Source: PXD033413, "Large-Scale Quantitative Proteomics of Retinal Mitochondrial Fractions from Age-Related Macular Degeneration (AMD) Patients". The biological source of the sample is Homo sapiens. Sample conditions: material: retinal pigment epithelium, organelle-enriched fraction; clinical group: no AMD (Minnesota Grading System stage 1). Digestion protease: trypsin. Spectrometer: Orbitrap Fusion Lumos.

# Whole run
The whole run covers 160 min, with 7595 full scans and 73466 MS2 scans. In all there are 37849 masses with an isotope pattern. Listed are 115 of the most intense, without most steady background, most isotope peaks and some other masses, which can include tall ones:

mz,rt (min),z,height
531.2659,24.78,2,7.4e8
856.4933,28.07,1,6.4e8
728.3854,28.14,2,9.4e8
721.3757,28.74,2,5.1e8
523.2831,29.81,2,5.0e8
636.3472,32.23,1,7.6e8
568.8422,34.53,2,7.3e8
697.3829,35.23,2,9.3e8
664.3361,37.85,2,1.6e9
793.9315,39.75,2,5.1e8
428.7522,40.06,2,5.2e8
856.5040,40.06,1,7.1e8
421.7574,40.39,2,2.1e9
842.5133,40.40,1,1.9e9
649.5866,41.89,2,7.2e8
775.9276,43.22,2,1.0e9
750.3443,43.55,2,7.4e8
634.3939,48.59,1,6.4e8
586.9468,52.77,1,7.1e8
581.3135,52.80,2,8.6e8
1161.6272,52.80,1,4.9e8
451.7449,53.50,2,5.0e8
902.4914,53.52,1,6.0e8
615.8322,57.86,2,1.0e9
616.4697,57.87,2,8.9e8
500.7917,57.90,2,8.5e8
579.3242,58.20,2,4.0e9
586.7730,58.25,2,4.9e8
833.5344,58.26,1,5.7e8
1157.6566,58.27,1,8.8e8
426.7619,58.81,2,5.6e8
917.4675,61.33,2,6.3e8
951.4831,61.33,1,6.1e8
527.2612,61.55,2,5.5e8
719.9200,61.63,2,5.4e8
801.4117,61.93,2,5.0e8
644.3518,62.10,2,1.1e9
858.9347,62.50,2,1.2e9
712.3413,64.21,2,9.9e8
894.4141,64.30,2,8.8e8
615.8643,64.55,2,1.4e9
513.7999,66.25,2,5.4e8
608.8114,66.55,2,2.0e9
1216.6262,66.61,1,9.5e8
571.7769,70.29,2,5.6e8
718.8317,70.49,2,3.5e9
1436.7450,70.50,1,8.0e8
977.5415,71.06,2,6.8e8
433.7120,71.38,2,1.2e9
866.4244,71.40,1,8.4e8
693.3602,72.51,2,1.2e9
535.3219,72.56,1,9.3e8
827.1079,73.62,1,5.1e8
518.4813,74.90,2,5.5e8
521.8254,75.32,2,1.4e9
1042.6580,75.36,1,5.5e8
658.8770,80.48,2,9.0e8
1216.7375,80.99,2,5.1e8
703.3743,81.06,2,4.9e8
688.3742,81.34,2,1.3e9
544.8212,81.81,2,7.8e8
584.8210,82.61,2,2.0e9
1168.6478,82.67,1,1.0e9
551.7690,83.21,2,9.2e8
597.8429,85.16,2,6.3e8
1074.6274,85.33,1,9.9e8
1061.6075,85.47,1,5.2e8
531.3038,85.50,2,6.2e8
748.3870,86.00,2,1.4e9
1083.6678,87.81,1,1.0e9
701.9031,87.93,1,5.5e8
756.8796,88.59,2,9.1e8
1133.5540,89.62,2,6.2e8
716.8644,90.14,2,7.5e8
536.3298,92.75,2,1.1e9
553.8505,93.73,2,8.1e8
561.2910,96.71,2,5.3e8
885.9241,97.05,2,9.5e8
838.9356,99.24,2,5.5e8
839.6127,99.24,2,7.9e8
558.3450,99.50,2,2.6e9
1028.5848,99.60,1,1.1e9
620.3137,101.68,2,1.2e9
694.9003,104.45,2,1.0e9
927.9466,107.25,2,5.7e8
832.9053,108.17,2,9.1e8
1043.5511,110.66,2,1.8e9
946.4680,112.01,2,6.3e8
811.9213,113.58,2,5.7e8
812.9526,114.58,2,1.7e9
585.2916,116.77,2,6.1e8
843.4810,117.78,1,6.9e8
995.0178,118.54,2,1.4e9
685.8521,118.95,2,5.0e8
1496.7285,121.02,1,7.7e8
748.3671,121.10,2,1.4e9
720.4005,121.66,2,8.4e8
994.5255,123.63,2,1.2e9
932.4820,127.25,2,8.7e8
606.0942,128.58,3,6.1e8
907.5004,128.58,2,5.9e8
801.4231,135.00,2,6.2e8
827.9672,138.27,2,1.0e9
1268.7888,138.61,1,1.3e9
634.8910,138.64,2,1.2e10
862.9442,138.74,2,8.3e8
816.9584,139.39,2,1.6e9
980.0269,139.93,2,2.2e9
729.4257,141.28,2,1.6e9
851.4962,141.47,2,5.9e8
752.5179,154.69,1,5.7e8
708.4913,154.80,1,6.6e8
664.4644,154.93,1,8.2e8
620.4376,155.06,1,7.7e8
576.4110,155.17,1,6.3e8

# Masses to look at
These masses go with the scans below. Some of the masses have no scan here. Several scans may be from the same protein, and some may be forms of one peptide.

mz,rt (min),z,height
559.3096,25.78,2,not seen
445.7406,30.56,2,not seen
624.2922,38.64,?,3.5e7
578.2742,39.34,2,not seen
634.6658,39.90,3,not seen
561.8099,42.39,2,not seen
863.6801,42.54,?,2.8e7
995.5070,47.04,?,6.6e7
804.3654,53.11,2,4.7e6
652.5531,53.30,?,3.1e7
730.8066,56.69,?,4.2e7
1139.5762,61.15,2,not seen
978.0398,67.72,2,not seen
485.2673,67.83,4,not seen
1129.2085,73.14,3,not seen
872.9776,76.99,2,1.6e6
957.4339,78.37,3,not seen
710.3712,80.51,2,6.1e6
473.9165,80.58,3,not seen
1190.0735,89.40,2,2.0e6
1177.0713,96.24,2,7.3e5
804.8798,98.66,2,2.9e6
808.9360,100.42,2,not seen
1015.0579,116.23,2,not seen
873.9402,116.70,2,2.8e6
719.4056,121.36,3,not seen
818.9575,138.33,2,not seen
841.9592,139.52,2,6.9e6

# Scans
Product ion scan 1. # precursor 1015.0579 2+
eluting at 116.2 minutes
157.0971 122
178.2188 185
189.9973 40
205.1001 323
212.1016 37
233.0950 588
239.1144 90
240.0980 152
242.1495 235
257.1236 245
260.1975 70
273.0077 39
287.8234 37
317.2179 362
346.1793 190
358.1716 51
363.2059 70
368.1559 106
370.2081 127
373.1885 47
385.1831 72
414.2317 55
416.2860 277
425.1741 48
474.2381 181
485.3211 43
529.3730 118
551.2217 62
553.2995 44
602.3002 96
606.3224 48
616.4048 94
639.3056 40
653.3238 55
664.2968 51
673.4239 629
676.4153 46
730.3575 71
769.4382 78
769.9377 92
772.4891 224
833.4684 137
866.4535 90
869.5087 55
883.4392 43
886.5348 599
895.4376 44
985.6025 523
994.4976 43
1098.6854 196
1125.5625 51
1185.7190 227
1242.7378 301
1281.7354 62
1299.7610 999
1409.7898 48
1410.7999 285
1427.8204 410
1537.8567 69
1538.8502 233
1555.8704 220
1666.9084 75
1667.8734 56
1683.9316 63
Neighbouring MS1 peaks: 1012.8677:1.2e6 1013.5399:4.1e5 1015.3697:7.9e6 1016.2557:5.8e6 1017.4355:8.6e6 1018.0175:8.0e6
Call: TMIQQQGGSIVNVGSIVGLK
Est. probability: 0.99
Protein: 3-oxoacyl-[acyl-carrier-protein] reductase (CBR4, Q8N4T8)
Fragment ions:
157.10	internal-VG
205.10	a(2)
233.10	b(2)
242.15	internal-IQ
257.12	internal-QQ
260.20	y(2)
317.22	y(3)
346.18	b(3)
358.17	internal-NVGS
370.21	internal-IQQ
373.19	internal-MIQ
385.18	internal-QQQ
414.23	internal-SIVN
416.29	y(4)
474.24	b(4)
529.37	y(5)
602.30	b(5)
616.40	y(6)
673.42	y(7)
730.36	b(6)
769.44	y(16)-18^2+
769.94	y(16)-18^2+ isotope
772.49	y(8)
833.47	y(17)-18^2+
869.51	y(9)-17
886.53	y(9)
985.60	y(10)
1098.69	y(11)
1125.56	b(11)-18
1185.72	y(12)
1242.74	y(13)
1299.76	y(14)
1410.80	y(15)-17
1427.82	y(15)
1537.86	y(16)-18
1538.85	y(16)-17
1555.87	y(16)
1666.91	y(17)-17
1683.93	y(17)

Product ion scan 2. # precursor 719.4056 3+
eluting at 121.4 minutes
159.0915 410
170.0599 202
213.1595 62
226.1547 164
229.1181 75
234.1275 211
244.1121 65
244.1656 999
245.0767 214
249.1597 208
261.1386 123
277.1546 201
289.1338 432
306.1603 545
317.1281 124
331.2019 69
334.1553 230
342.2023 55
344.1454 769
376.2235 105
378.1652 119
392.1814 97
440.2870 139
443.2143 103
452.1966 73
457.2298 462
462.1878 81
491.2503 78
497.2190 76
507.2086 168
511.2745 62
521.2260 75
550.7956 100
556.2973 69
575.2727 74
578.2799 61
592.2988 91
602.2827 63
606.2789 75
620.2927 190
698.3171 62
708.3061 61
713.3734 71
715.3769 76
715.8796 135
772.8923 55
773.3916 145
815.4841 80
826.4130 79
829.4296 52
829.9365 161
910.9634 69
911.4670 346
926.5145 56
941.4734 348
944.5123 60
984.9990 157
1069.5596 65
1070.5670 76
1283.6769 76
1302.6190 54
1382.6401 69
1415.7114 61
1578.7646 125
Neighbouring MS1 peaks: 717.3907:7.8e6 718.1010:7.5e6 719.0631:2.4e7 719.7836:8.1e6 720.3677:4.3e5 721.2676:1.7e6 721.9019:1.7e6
Call: LLQHHITEQLQDIVDILK
Est. probability: 0.60
Protein: Protein phosphatase 1H (PPM1H, Q9ULR3), if the peptide is right
Fragment ions:
550.80	b(9)^2+
815.48	y(7)
926.51	y(8)-17

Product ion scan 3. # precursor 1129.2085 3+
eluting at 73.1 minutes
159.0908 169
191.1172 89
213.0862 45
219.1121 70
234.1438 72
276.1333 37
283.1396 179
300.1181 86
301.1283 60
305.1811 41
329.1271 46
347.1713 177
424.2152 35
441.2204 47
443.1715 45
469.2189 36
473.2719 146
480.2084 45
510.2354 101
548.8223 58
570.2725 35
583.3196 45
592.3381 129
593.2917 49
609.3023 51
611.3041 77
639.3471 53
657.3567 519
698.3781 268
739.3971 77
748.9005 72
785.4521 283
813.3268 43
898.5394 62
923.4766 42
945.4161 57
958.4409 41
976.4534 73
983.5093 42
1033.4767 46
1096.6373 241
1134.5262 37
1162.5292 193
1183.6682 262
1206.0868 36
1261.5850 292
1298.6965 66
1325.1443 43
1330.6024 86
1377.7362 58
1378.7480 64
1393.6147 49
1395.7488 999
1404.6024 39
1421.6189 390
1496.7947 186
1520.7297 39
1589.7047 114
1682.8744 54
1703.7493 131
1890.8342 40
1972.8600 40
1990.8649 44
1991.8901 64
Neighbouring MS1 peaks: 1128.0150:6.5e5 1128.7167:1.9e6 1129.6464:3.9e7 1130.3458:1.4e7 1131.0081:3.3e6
Call: AFQYVETHGEVC[+57.0215]PANWTPDSPTIKPSPAASK
Est. probability: 0.99
Protein: Thioredoxin-dependent peroxide reductase, mitochondrial (PRDX3, P30048)
Fragment ions:
159.09	Imm-W
191.12	a(2)
213.09	internal-PD
219.11	b(2)
234.14	y(2)
276.13	internal-FQ
283.14	internal-PAN
300.12	internal-PDS
301.13	internal-NW
305.18	y(3)
329.13	internal-C[+57.0215]PA
347.17	b(3)
443.17	internal-C[+57.0215]PAN
469.22	internal-PANW
473.27	y(5)
510.24	b(4)
548.82	y(11)^2+
592.34	y(12)^2+
609.30	b(5)
611.30	internal-PDSPTI
639.35	y(7)-18
657.36	y(7)
698.38	y(14)^2+
748.90	y(15)^2+
785.45	y(8)
898.54	y(9)
945.42	b(16)^2+
958.44	b(8)-18
976.45	b(8)
1033.48	b(9)
1096.64	y(11)
1183.67	y(12)
1261.59	b(11)
1298.70	y(13)
1377.74	y(14)-18
1378.75	y(14)-18 isotope
1393.61	a(12)
1395.75	y(14)
1421.62	b(12)
1496.79	y(15)
1589.70	b(14)
1682.87	y(16)
1703.75	b(15)
1972.86	b(17)-18
1990.86	b(17)

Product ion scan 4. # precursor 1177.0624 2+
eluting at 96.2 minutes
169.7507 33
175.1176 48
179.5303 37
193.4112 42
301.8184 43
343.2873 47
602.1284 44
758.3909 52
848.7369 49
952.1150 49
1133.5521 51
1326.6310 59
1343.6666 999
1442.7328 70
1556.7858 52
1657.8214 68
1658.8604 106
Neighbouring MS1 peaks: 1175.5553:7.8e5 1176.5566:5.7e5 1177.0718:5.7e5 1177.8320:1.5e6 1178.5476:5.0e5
Call: YAFGQETNVPLNNFSAD[-18.0106]QVTR
Est. probability: 0.20
Other candidates: YAFGQETNVPLNNFSADQVT[-18.0106]R, 0.10; YAFGQETNVPLNNFS[-18.0106]ADQVTR, 0.10
Protein: NADH dehydrogenase [ubiquinone] 1 alpha subcomplex subunit 2 (NDUFA2, O43678), if the peptide is right
Fragment ions (first sequence):
175.12	y(1)
758.39	y(7)
1133.55	y(10)
1326.63	y(12)-17
1343.67	y(12)
1442.73	y(13)
1556.79	y(14)
1657.82	y(15)

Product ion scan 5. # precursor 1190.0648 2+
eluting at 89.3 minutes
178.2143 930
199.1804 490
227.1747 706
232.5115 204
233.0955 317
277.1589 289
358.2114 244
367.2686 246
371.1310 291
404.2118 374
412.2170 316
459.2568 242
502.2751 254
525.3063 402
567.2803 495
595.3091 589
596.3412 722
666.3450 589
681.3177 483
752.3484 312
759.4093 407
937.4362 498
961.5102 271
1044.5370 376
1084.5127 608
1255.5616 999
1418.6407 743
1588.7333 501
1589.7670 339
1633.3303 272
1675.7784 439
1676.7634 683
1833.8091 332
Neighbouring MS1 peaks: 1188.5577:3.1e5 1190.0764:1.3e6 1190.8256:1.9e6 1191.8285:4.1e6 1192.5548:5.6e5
Call: IIMTSSASGIYGNFGQANYS[+27.9949]AAK
Est. probability: 0.85
Protein: Peroxisomal multifunctional enzyme type 2 (HSD17B4, P51659)
Fragment ions:
199.18	a(2)
227.17	b(2)
233.10	internal-MT
358.21	b(3)
404.21	y(4)
459.26	b(4)
567.28	y(5)
681.32	y(6)
752.35	y(7)
937.44	y(9)
961.51	b(10)
1084.51	y(10)
1255.56	y(12)
1418.64	y(13)
1588.73	y(15)
1675.78	y(16)
1833.81	y(18)

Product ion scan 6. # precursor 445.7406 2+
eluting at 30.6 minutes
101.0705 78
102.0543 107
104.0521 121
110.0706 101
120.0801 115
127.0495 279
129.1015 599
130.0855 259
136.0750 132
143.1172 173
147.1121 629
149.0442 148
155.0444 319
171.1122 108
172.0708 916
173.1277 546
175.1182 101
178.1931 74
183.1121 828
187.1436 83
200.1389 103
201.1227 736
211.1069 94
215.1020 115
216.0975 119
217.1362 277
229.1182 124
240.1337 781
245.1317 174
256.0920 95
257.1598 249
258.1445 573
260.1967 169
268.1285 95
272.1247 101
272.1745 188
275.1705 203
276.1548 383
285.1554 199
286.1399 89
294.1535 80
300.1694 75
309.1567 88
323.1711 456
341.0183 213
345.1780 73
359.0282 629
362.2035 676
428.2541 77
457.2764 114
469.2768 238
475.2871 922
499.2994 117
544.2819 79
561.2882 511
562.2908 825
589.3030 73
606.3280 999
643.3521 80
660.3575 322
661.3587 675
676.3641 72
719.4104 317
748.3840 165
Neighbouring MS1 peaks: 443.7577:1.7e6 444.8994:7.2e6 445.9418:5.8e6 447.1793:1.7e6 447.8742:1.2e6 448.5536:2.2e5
Call: GNIMLSQK
Est. probability: 0.99
Protein: Peroxisomal multifunctional enzyme type 2 (HSD17B4, P51659)
Fragment ions:
101.07	Imm-Q
104.05	Imm-M
129.10	y(1)-18
130.09	y(1)-17
147.11	y(1)
155.04	b(2)-17
172.07	b(2)
257.16	a(3)
258.14	y(2)-17
268.13	b(3)-17
275.17	y(2)
285.16	b(3)
345.18	y(3)-17
362.20	y(3)
457.28	y(4)-18
475.29	y(4)
589.30	y(5)-17
606.33	y(5)
719.41	y(6)

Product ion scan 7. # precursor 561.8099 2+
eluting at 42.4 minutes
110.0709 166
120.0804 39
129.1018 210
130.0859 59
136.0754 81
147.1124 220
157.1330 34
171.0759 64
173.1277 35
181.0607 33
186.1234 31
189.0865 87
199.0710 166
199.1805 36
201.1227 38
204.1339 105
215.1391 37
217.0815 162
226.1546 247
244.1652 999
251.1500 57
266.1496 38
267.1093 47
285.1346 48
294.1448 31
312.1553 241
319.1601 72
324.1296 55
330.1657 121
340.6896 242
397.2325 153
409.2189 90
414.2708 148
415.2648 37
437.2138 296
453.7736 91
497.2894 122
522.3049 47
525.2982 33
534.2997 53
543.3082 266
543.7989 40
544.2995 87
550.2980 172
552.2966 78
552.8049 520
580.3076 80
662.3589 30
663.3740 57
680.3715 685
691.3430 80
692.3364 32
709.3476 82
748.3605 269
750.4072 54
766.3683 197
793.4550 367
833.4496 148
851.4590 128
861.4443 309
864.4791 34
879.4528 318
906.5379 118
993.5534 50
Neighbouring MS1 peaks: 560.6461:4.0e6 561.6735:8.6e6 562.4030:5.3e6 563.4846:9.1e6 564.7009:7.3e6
Call: ESLLHEGLPK
Est. probability: 0.99
Protein: Bestrophin-1 (BEST1, O76090)
Fragment ions:
110.07	Imm-H
129.10	y(1)-18
130.09	y(1)-17
147.11	y(1)
173.13	internal-SL-28
189.09	a(2)
199.07	b(2)-18
201.12	internal-SL
217.08	b(2)
226.15	y(2)-18
244.17	y(2)
251.15	internal-LH
267.11	internal-HE
312.16	b(3)-18
324.13	internal-HEG
330.17	b(3)
340.69	y(6)^2+
397.23	y(7)^2+
414.27	y(4)
437.21	internal-LHEG
453.77	y(8)^2+
497.29	y(9)^2+
525.30	y(5)-18
543.31	y(5)
552.80	parent-18^2+
580.31	b(5)
662.36	y(6)-18
680.37	y(6)
691.34	b(6)-18
709.35	b(6)
748.36	b(7)-18
766.37	b(7)
793.46	y(7)
851.46	a(8)
861.44	b(8)-18
879.45	b(8)
906.54	y(8)

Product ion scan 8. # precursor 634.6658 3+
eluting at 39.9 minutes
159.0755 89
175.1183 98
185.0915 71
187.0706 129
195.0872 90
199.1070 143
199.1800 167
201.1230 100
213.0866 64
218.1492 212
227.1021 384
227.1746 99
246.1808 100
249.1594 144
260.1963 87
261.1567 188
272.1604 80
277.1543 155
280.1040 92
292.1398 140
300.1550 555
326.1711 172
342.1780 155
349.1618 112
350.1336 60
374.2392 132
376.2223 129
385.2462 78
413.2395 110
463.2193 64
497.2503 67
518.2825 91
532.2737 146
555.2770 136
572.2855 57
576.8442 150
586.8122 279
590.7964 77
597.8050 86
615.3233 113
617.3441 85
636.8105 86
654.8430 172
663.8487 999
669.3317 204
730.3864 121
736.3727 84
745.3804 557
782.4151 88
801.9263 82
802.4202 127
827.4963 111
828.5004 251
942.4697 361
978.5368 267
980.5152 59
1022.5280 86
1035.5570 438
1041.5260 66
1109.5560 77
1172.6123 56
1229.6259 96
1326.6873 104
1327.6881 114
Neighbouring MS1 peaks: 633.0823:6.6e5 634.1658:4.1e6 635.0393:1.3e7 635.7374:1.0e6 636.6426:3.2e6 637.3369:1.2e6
Call: ADIIYPGHGPVIHNAEAK
Est. probability: 0.99
Protein: Endoribonuclease LACTB2 (LACTB2, Q53H82)
Fragment ions:
159.08	a(2)
187.07	b(2)
195.09	internal-GH
199.18	internal-II-28
201.12	y(2)-17
218.15	y(2)
227.17	internal-II
249.16	internal-IY-28
272.16	a(3)
277.15	internal-IY
292.14	internal-PGH
300.16	b(3)
349.16	internal-PGHG
385.25	a(4)
413.24	b(4)
518.28	y(10)^2+
532.27	y(5)
586.81	y(11)^2+
615.32	y(12)^2+
654.84	y(13)-18^2+
663.85	y(13)^2+
669.33	y(6)
736.37	y(14)-18^2+
745.38	y(14)^2+
782.42	y(7)
801.93	y(15)^2+
978.54	y(9)
1035.56	y(10)
1172.61	y(11)
1326.69	y(13)
1327.69	y(13) isotope

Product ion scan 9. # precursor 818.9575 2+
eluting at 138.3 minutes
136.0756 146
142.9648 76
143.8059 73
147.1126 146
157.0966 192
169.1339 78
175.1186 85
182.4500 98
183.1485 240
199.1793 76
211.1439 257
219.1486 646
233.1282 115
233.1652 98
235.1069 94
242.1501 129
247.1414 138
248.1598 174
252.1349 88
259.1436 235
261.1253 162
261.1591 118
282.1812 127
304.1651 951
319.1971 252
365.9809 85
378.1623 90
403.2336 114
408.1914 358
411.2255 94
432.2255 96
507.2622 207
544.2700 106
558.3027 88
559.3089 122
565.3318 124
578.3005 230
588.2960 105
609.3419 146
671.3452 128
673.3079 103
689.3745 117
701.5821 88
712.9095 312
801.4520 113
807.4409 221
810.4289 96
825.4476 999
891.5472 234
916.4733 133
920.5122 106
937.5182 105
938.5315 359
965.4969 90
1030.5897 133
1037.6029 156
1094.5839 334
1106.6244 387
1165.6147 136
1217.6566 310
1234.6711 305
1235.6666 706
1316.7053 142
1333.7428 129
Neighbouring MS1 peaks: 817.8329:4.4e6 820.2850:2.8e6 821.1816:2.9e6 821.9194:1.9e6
Call: GVFVQS[-18.0106]VLPYFVATK
Est. probability: 0.90
Protein: Very-long-chain 3-oxoacyl-CoA reductase (HSD17B12, Q53GQ0)
Fragment ions:
136.08	Imm-Y
147.11	y(1)
157.10	b(2)
183.15	internal-LP-28
211.14	internal-LP
219.15	internal-VF-28
247.14	internal-VF
248.16	y(2)
282.18	internal-S[-18.0106]VL
304.17	b(3)
319.20	y(3)
403.23	b(4)
408.19	internal-PYF
507.26	internal-PYFV
565.33	y(5)
807.44	y(7)-18
825.45	y(7)
920.51	y(8)-18
938.53	y(8)
1037.60	y(9)
1106.62	y(10)
1217.66	y(11)-17
1234.67	y(11)
1333.74	y(12)

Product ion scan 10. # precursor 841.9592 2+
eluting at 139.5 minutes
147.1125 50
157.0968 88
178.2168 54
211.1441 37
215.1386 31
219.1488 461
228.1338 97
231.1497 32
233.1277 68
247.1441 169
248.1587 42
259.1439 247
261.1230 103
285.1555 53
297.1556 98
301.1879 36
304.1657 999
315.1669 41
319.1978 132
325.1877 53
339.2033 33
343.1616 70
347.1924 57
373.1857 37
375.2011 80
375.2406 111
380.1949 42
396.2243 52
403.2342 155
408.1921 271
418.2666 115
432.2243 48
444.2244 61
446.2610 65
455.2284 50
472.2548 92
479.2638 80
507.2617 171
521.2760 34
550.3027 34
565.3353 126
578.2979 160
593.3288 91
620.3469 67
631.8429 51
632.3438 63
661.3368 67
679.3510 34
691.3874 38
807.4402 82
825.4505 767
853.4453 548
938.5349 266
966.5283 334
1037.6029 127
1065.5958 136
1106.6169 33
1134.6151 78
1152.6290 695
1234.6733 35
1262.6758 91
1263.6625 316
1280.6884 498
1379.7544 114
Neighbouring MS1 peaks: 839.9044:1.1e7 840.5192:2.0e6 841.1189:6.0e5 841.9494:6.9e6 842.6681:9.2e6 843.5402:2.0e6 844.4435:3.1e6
Relative to scan 9, this peptide measures about 46.00 Da heavier. The peaks in common include scan 9's b(4), y(1), y(2), y(3), y(5), y(7), y(8) and y(9). Moved by the same mass: scan 9's y(10) to 1152.63, y(11) to 1280.69, y(12) to 1379.75.
Call: GVFVQS[+27.9949]VLPYFVATK
Est. probability: 0.90
Protein: Very-long-chain 3-oxoacyl-CoA reductase (HSD17B12, Q53GQ0)
Fragment ions:
147.11	y(1)
157.10	b(2)
211.14	internal-LP
219.15	internal-VF-28
228.13	internal-VQ
233.13	internal-PY-28
247.14	internal-VF
248.16	y(2)
261.12	internal-PY
301.19	y(3)-18
304.17	b(3)
319.20	y(3)
343.16	internal-VQS[+27.9949]
375.20	internal-FVQ
375.24	a(4)
403.23	b(4)
408.19	internal-PYF
418.27	y(4)
507.26	internal-PYFV
521.28	internal-LPYF
565.34	y(5)
578.30	internal-PYFVA
631.84	y(11)-18^2+
632.34	y(11)-18^2+ isotope
807.44	y(7)-18
825.45	y(7)
938.53	y(8)
1037.60	y(9)
1134.62	y(10)-18
1152.63	y(10)
1262.68	y(11)-18
1263.66	y(11)-17
1280.69	y(11)
1379.75	y(12)

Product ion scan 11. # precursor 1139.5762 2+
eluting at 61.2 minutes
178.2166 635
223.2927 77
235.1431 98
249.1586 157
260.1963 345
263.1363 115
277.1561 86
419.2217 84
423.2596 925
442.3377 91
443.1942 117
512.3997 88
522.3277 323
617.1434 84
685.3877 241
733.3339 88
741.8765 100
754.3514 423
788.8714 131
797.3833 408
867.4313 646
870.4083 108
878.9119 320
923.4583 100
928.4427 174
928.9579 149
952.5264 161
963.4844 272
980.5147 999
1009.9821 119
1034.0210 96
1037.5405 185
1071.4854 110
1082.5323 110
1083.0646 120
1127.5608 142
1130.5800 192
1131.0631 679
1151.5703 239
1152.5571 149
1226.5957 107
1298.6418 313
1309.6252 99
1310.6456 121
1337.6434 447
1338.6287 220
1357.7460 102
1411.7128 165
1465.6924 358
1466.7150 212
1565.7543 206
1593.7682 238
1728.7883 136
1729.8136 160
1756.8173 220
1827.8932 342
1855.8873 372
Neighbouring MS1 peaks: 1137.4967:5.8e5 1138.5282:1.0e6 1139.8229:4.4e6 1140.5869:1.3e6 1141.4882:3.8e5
Call: NPQREEIIGNGEQQYVYLK
Est. probability: 0.99
Protein: Endoribonuclease LACTB2 (LACTB2, Q53H82)
Fragment ions:
235.14	internal-YV-28
249.16	internal-YL-28
260.20	y(2)
263.14	internal-YV
277.16	internal-YL
423.26	y(3)
522.33	y(4)
685.39	y(5)
754.35	b(6)
788.87	b(14)-17^2+
797.38	b(14)^2+
867.43	b(7)
870.41	b(15)-17^2+
878.91	b(15)^2+
928.44	b(16)^2+
963.48	b(8)-17
980.51	b(8)
1009.98	b(17)^2+
1034.02	y(17)^2+
1037.54	b(9)
1127.56	y(9)
1130.58	parent-18^2+
1131.06	parent-17^2+
1151.57	b(10)
1298.64	y(11)
1337.64	b(12)
1411.71	y(12)
1465.69	b(13)
1565.75	a(14)
1593.77	b(14)
1756.82	b(15)
1827.89	a(16)
1855.89	b(16)

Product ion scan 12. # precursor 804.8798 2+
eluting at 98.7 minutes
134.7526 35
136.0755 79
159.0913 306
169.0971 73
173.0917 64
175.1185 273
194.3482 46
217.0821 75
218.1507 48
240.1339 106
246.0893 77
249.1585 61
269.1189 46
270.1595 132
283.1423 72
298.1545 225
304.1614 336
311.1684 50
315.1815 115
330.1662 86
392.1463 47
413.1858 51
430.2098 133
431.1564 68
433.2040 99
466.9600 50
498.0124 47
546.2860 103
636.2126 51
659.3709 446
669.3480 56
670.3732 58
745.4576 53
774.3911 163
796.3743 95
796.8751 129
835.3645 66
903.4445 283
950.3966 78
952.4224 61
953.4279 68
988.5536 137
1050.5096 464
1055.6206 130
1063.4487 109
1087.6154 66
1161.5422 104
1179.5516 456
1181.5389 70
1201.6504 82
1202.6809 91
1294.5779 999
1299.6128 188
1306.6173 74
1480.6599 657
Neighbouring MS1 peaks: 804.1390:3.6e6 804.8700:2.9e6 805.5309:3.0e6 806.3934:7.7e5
Call: KWDEFEDILEER
Est. probability: 0.99
Protein: Dihydroxyacetone phosphate acyltransferase (GNPAT, O15228)
Fragment ions:
159.09	Imm-W
175.12	y(1)
298.15	b(2)-17
304.16	y(2)
315.18	b(2)
392.15	internal-DEF
413.19	b(3)-17
430.21	b(3)
431.16	internal-WDE
433.20	y(3)
546.29	y(4)
659.37	y(5)
774.39	y(6)
796.37	parent-17^2+
796.88	parent-17^2+ isotope
835.36	b(6)
903.44	y(7)
950.40	b(7)
1050.51	y(8)
1161.54	y(9)-18
1179.55	y(9)
1294.58	y(10)
1480.66	y(11)

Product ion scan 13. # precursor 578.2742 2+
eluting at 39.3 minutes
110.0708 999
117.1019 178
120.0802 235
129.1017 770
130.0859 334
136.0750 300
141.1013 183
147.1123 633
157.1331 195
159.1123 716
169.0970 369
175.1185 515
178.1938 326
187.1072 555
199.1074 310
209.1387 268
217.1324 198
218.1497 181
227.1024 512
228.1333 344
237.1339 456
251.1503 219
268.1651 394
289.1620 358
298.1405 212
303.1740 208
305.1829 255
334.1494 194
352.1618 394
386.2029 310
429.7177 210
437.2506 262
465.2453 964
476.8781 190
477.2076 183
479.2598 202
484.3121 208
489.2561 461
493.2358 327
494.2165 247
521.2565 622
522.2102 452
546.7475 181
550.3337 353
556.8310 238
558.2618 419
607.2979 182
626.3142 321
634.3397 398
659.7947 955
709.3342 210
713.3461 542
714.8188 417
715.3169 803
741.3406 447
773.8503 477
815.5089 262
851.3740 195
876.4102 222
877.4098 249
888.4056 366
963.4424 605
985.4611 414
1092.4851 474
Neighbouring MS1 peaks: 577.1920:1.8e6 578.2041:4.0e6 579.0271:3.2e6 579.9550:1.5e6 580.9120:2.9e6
Call: [-17.0265]-QWSHISESAK
Est. probability: 0.99
Protein: Peripheral plasma membrane protein CASK (CASK, O14936)
Fragment ions:
110.07	Imm-H
129.10	y(1)-18
130.09	y(1)-17
147.11	y(1)
218.15	y(2)
305.18	y(3)
386.20	y(7)^2+
429.72	y(8)^2+
494.22	a(4)
521.26	y(5)
522.21	b(4)
634.34	y(6)
851.37	b(7)
Likely co-fragmented peptide: VSVQPEESYSHWQR (3+), giving y(1) 175.12, b(2) 187.11, y(3) 489.26, y(4) 626.31, y(5) 713.35, y(6) 876.41, y(7) 963.44, y(8) 1092.49

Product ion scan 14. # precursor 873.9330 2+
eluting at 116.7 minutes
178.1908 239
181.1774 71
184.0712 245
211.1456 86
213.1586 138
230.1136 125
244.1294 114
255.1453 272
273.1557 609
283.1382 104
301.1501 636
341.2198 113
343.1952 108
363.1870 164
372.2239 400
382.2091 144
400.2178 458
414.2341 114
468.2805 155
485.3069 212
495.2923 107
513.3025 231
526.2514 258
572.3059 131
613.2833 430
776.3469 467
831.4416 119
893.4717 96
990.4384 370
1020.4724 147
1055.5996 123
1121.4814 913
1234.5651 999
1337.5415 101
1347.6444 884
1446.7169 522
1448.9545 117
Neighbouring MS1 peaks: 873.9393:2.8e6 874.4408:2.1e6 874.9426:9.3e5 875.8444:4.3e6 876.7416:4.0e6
Call: GSGVVIIMDVYSYSEK
Est. probability: 0.99
Protein: Peroxisomal multifunctional enzyme type 2 (HSD17B4, P51659)
Fragment ions:
184.07	b(3)-18
213.16	internal-VI
244.13	internal-SGV
273.16	a(4)
283.14	b(4)-18
301.15	b(4)
343.20	internal-SGVV
363.19	y(3)
372.22	a(5)
382.21	b(5)-18
400.22	b(5)
485.31	a(6)
495.29	b(6)-18
513.30	b(6)
526.25	y(4)
613.28	y(5)
776.35	y(6)
990.44	y(8)
1121.48	y(9)
1234.57	y(10)
1347.64	y(11)
1446.72	y(12)

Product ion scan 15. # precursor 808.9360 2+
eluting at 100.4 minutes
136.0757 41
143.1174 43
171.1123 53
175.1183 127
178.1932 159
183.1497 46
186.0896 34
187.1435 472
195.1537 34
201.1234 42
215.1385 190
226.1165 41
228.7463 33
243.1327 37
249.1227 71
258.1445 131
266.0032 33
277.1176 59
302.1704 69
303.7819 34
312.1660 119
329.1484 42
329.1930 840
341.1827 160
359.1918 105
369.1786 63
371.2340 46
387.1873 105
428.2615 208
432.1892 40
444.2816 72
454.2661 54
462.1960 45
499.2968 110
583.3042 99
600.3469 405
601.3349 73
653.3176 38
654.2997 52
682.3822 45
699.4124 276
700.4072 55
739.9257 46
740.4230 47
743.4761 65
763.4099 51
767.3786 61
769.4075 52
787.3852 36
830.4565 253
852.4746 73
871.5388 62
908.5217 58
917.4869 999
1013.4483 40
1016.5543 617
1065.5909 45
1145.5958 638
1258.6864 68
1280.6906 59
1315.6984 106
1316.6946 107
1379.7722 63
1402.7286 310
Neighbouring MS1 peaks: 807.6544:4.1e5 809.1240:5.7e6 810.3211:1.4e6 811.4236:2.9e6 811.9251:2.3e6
Call: TLSGLEVSMVTAVPGR
Est. probability: 0.99
Protein: Glutathione reductase, mitochondrial (GSR, P00390)
Fragment ions:
143.12	internal-GL-28
171.11	internal-GL
175.12	y(1)
187.14	a(2)
201.12	internal-LS
215.14	b(2)
243.13	internal-LE
258.14	internal-LSG
302.17	b(3)
312.17	y(3)-17
329.19	y(3)
341.18	b(4)-18
359.19	b(4)
387.19	internal-SGLE
428.26	y(4)
454.27	b(5)-18
499.30	y(5)
583.30	b(6)-18
600.35	y(6)
682.38	b(7)-18
699.41	y(7)
769.41	b(8)-18
830.46	y(8)
917.49	y(9)
1016.55	y(10)
1145.60	y(11)
1258.69	y(12)
1315.70	y(13)
1316.69	y(13) isotope
1402.73	y(14)

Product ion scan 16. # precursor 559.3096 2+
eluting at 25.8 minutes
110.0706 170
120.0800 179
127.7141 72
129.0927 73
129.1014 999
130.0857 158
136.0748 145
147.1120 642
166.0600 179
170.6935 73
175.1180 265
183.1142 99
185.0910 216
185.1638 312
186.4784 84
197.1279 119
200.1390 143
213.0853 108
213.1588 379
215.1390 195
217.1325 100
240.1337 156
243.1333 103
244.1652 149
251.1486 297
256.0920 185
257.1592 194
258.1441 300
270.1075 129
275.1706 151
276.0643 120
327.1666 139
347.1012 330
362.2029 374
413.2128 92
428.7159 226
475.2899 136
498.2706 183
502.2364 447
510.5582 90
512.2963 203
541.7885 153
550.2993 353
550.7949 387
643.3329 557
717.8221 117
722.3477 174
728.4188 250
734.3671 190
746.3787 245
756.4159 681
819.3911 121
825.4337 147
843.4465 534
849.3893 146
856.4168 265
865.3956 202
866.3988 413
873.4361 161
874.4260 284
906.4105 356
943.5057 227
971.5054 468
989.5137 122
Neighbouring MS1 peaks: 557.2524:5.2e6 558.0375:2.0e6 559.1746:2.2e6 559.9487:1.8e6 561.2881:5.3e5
Compared with scan 6, this peptide measures about 227.14 Da heavier. Recurring here: scan 6's y(1), y(2), y(3) and y(4). Shifted by that mass: that scan's b(3) to 512.30 (b(5) here).
Call: ARGNIMLSQK
Est. probability: 0.99
Protein: Peroxisomal multifunctional enzyme type 2 (HSD17B4, P51659)
Fragment ions:
129.10	y(1)-18
130.09	y(1)-17
147.11	y(1)
257.16	y(2)-18
258.14	y(2)-17
275.17	y(2)
362.20	y(3)
475.29	y(4)
512.30	b(5)
550.30	parent-18^2+
550.79	parent-17^2+
643.33	b(6)
728.42	a(7)
756.42	b(7)
825.43	b(8)-18
843.45	b(8)
943.51	a(9)
971.51	b(9)

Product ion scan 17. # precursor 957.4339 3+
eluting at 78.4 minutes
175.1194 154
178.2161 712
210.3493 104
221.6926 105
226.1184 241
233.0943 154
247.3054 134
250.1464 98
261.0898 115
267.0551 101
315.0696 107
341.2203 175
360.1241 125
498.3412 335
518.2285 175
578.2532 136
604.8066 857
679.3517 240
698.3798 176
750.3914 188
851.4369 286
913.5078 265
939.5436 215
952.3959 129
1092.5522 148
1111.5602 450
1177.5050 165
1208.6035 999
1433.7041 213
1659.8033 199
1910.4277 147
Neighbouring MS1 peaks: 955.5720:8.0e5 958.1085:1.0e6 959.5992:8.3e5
Call: MEPDM[+15.9949]YWNKPEPQPPYTAASAQFR
Est. probability: 0.85
Protein: Bestrophin-1 (BEST1, O76090)
Fragment ions:
175.12	y(1)
226.12	internal-PQ
233.09	a(2)
261.09	b(2)
360.12	internal-PDM[+15.9949]
604.81	y(11)^2+
679.35	y(6)
750.39	y(7)
851.44	y(8)
1111.56	y(10)
1208.60	y(11)
1433.70	y(13)
1659.80	y(15)

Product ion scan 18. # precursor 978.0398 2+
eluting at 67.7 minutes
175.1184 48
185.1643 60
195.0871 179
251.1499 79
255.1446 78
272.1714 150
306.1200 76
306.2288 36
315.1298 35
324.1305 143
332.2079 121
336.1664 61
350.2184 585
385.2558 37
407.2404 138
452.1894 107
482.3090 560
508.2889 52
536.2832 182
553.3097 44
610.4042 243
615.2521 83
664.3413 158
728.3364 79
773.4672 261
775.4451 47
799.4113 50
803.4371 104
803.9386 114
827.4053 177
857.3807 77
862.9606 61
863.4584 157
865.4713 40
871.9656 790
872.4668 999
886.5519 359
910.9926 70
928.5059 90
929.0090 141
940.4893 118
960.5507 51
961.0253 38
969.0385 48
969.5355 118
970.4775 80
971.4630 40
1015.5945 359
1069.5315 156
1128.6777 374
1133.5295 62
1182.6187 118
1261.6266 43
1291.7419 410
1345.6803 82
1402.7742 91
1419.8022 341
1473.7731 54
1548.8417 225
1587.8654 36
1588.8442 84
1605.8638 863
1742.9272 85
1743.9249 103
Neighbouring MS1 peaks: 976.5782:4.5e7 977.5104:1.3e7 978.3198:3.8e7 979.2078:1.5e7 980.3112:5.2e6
Call: VLHGEQYLELYKPLPR
Est. probability: 0.99
Protein: Peroxisomal multifunctional enzyme type 2 (HSD17B4, P51659)
Fragment ions:
175.12	y(1)
185.16	a(2)
195.09	internal-HG
251.15	internal-LH
255.14	y(2)-17
272.17	y(2)
306.12	internal-HGE-18
315.13	internal-GEQ
324.13	internal-HGE
332.21	b(3)-18
350.22	b(3)
385.26	y(3)
407.24	b(4)
452.19	internal-HGEQ
482.31	y(4)
508.29	a(5)
536.28	b(5)
610.40	y(5)
664.34	b(6)
773.47	y(6)
799.41	a(7)
803.44	y(13)^2+
803.94	y(13)^2+ isotope
827.41	b(7)
862.96	y(14)-18^2+
863.46	y(14)-17^2+
871.97	y(14)^2+
872.47	y(14)^2+ isotope
886.55	y(7)
928.51	y(15)^2+
929.01	y(15)^2+ isotope
940.49	b(8)
969.04	parent-18^2+
969.54	parent-17^2+
1015.59	y(8)
1069.53	b(9)
1128.68	y(9)
1182.62	b(10)
1291.74	y(10)
1345.68	b(11)
1402.77	y(11)-17
1419.80	y(11)
1473.77	b(12)
1548.84	y(12)
1587.87	y(13)-18
1588.84	y(13)-17
1605.86	y(13)
1742.93	y(14)
1743.92	y(14) isotope

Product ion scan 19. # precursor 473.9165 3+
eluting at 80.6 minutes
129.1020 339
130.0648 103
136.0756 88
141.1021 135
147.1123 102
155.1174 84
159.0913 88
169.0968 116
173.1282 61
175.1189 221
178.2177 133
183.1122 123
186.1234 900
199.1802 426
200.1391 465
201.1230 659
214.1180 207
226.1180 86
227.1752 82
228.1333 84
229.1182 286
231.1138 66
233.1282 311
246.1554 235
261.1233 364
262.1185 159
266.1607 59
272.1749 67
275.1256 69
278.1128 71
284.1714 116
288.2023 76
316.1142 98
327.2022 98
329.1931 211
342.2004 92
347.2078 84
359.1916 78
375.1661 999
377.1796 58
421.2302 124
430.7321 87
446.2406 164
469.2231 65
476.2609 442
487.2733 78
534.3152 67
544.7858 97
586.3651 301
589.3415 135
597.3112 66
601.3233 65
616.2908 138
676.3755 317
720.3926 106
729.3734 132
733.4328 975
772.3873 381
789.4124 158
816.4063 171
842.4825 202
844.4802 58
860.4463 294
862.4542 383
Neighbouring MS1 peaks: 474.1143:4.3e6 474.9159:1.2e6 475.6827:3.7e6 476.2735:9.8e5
Call: NLSDKWSLFGPR
Est. probability: 0.99
Protein: Putative monooxygenase p33MONOX (KIAA1191, Q96A73)
Fragment ions:
159.09	Imm-W
175.12	y(1)
200.14	a(2)
228.13	b(2)
272.17	y(2)
329.19	y(3)
476.26	y(4)
544.79	y(9)-17^2+
589.34	y(5)
676.38	y(6)
862.45	y(7)

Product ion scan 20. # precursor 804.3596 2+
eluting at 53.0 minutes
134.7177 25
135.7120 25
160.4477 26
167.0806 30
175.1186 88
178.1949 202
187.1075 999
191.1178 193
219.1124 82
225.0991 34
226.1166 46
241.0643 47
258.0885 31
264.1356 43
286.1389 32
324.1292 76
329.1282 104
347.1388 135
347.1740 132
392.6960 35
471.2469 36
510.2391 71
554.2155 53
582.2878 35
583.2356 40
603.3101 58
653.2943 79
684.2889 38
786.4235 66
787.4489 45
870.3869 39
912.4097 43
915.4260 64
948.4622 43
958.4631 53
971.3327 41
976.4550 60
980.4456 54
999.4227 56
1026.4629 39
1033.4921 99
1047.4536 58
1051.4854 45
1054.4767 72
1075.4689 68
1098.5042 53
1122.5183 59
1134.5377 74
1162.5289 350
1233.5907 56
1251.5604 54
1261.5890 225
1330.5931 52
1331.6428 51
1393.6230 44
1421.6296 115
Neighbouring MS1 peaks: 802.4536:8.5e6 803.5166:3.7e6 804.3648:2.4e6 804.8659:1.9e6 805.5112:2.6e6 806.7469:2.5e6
Against scan 3, this peptide measures about 1777.90 Da lighter. Recurring here: scan 3's b(2), b(3), b(4), b(8), b(9), b(11) and b(12).
Call: AFQYVETHGEVC[+57.0215]PA
Est. probability: 0.99
Protein: Thioredoxin-dependent peroxide reductase, mitochondrial (PRDX3, P30048)
Fragment ions:
187.11	y(2)
191.12	a(2)
219.11	b(2)
329.13	y(3)-18
347.14	y(3)
347.17	b(3)
510.24	b(4)
870.39	y(8)
948.46	a(8)
958.46	b(8)-18
976.46	b(8)
999.42	y(9)
1033.49	b(9)
1098.50	y(10)
1162.53	b(10)
1233.59	a(11)
1261.59	b(11)
1393.62	a(12)
1421.63	b(12)

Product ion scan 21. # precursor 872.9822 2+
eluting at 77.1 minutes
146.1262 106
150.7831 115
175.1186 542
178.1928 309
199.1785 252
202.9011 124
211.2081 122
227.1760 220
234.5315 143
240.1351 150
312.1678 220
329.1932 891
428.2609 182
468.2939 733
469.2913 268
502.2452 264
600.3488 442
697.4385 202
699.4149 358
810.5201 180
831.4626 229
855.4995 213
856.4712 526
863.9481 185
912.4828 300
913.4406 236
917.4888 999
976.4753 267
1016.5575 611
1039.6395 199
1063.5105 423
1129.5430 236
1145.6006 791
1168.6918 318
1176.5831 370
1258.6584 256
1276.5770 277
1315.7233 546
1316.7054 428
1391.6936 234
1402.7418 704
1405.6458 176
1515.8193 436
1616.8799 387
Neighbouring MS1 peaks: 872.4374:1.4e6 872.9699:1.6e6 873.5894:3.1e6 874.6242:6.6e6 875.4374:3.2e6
Against scan 15, the neutral mass is about 128.09 Da heavier. Shared peaks include that scan's y(1), y(3), y(4), y(6), y(7), y(9), y(10) and y(14).
Call: KTLSGLEVSMVTAVPGR
Est. probability: 0.99
Protein: Glutathione reductase, mitochondrial (GSR, P00390)
Fragment ions:
175.12	y(1)
312.17	y(3)-17
329.19	y(3)
428.26	y(4)
600.35	y(6)
699.41	y(7)
917.49	y(9)
1016.56	y(10)
1402.74	y(14)
1515.82	y(15)
1616.88	y(16)

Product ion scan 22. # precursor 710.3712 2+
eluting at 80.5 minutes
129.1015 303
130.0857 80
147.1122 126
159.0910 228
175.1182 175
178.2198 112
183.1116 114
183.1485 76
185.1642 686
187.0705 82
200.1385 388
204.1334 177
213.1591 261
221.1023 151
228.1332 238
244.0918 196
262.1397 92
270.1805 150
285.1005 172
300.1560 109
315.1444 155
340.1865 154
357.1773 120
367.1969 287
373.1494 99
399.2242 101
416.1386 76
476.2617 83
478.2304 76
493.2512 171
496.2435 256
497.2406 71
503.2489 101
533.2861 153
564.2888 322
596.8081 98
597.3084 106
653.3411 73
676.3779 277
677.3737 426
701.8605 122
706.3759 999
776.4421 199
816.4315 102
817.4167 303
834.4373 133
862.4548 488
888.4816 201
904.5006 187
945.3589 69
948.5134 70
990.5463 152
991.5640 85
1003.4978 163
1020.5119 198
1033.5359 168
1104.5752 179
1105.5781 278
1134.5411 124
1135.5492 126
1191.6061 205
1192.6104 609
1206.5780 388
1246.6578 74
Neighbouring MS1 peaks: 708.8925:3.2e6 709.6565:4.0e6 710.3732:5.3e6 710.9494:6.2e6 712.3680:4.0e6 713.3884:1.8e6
The same neutral mass as scan 19, at another charge and at about the same time. Recurring here: scan 19's b(2), y(1), y(4), y(6) and y(7).
Call: NLSDKWSLFGPR
Est. probability: 0.99
Protein: Putative monooxygenase p33MONOX (KIAA1191, Q96A73)
Fragment ions:
159.09	Imm-W
175.12	y(1)
200.14	a(2)
228.13	b(2)
476.26	y(4)
596.81	y(10)^2+
597.31	y(10)^2+ isotope
653.34	y(11)^2+
676.38	y(6)
701.86	parent-17^2+
862.45	y(7)
990.55	y(8)
1105.58	y(9)
1192.61	y(10)

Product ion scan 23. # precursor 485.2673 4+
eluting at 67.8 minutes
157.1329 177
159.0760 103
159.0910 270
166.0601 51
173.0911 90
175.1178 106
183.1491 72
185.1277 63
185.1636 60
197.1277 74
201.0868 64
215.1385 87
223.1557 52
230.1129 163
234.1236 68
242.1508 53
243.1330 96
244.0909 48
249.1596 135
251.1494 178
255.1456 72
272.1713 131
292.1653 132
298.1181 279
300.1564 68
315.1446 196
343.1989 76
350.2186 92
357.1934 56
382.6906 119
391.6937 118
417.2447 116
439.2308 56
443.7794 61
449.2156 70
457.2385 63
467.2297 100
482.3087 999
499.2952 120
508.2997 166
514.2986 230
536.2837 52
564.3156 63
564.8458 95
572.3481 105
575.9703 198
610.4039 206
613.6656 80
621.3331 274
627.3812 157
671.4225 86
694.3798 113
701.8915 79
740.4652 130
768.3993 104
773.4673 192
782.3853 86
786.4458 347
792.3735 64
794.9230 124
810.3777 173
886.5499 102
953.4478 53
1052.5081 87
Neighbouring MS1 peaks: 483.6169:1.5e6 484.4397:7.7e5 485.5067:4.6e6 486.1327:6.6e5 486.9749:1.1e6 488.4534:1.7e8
Against scan 18, this peptide measures about 17.02 Da lighter. Shared peaks include scan 18's b(3), b(5), y(1), y(2), y(4), y(5), y(6) and y(7). Shifted by that mass, divided by the ion's charge: scan 18's b(7) to 810.38, b(9) to 1052.51, y(13)^2+ to 794.92.
Call: VLHGEQ[-17.0265]YLELYKPLPR
Est. probability: 0.75
Protein: Peroxisomal multifunctional enzyme type 2 (HSD17B4, P51659), if the peptide is right
Fragment ions:
175.12	y(1)
185.16	a(2)
215.14	internal-LE-28
223.16	internal-LH-28
243.13	internal-LE
251.15	internal-LH
255.15	y(2)-17
272.17	y(2)
292.17	internal-YK
350.22	b(3)
443.78	y(7)^2+
482.31	y(4)
499.30	y(8)-18^2+
508.30	y(8)^2+
536.28	b(5)
564.85	y(9)^2+
575.97	y(14)^3+
610.40	y(5)
613.67	y(15)^3+
701.89	y(11)^2+
768.40	b(13)-18^2+
773.47	y(6)
782.39	a(7)
792.37	b(7)-18
794.92	y(13)^2+
810.38	b(7)
886.55	y(7)
1052.51	b(9)

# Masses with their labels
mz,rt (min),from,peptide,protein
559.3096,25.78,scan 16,ARGNIMLSQK,HSD17B4
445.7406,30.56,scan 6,GNIMLSQK,HSD17B4
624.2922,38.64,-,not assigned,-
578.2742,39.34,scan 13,[-17.0265]-QWSHISESAK,CASK
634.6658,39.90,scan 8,ADIIYPGHGPVIHNAEAK,LACTB2
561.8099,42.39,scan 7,ESLLHEGLPK,BEST1
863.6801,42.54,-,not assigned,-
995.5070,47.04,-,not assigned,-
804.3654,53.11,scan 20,AFQYVETHGEVC[+57.0215]PA,PRDX3
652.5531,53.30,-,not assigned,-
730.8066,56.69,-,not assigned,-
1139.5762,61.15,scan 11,NPQREEIIGNGEQQYVYLK,LACTB2
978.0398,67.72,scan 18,VLHGEQYLELYKPLPR,HSD17B4
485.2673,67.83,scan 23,VLHGEQ[-17.0265]YLELYKPLPR (uncertain),"HSD17B4, if the peptide is right"
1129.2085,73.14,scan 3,AFQYVETHGEVC[+57.0215]PANWTPDSPTIKPSPAASK,PRDX3
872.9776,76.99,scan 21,KTLSGLEVSMVTAVPGR,GSR
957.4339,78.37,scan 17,MEPDM[+15.9949]YWNKPEPQPPYTAASAQFR,BEST1
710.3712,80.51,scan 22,NLSDKWSLFGPR,KIAA1191
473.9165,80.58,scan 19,NLSDKWSLFGPR,KIAA1191
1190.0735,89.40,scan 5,IIMTSSASGIYGNFGQANYS[+27.9949]AAK,HSD17B4
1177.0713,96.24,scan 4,YAFGQETNVPLNNFSAD[-18.0106]QVTR (only a guess),"NDUFA2, if the peptide is right"
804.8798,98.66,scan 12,KWDEFEDILEER,GNPAT
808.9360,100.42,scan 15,TLSGLEVSMVTAVPGR,GSR
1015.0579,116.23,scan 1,TMIQQQGGSIVNVGSIVGLK,CBR4
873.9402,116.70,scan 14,GSGVVIIMDVYSYSEK,HSD17B4
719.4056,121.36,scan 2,LLQHHITEQLQDIVDILK (uncertain),"PPM1H, if the peptide is right"
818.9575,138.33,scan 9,GVFVQS[-18.0106]VLPYFVATK,HSD17B12
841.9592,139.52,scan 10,GVFVQS[+27.9949]VLPYFVATK,HSD17B12

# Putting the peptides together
- Scans 3 and 20: 2 peptides of Thioredoxin-dependent peroxide reductase, mitochondrial (PRDX3, P30048). These scans cover residues 218-248 of its 256 residues.
- Scans 5, 6, 14, 16 and 18: 5 peptides of Peroxisomal multifunctional enzyme type 2 (HSD17B4, P51659). These scans cover residues 146-168, 404-419, 436-451 and 716-725 of its 736 residues. Scan 23 may belong here too.
- Scans 7 and 17: 2 peptides of Bestrophin-1 (BEST1, O76090). These scans cover residues 332-355 and 418-427 of its 585 residues.
- Scans 8 and 11: 2 peptides of Endoribonuclease LACTB2 (LACTB2, Q53H82). These scans cover residues 107-125 and 192-209 of its 288 residues.
- Scans 15 and 21: 2 peptides of Glutathione reductase, mitochondrial (GSR, P00390). These scans cover residues 300-316 of its 522 residues.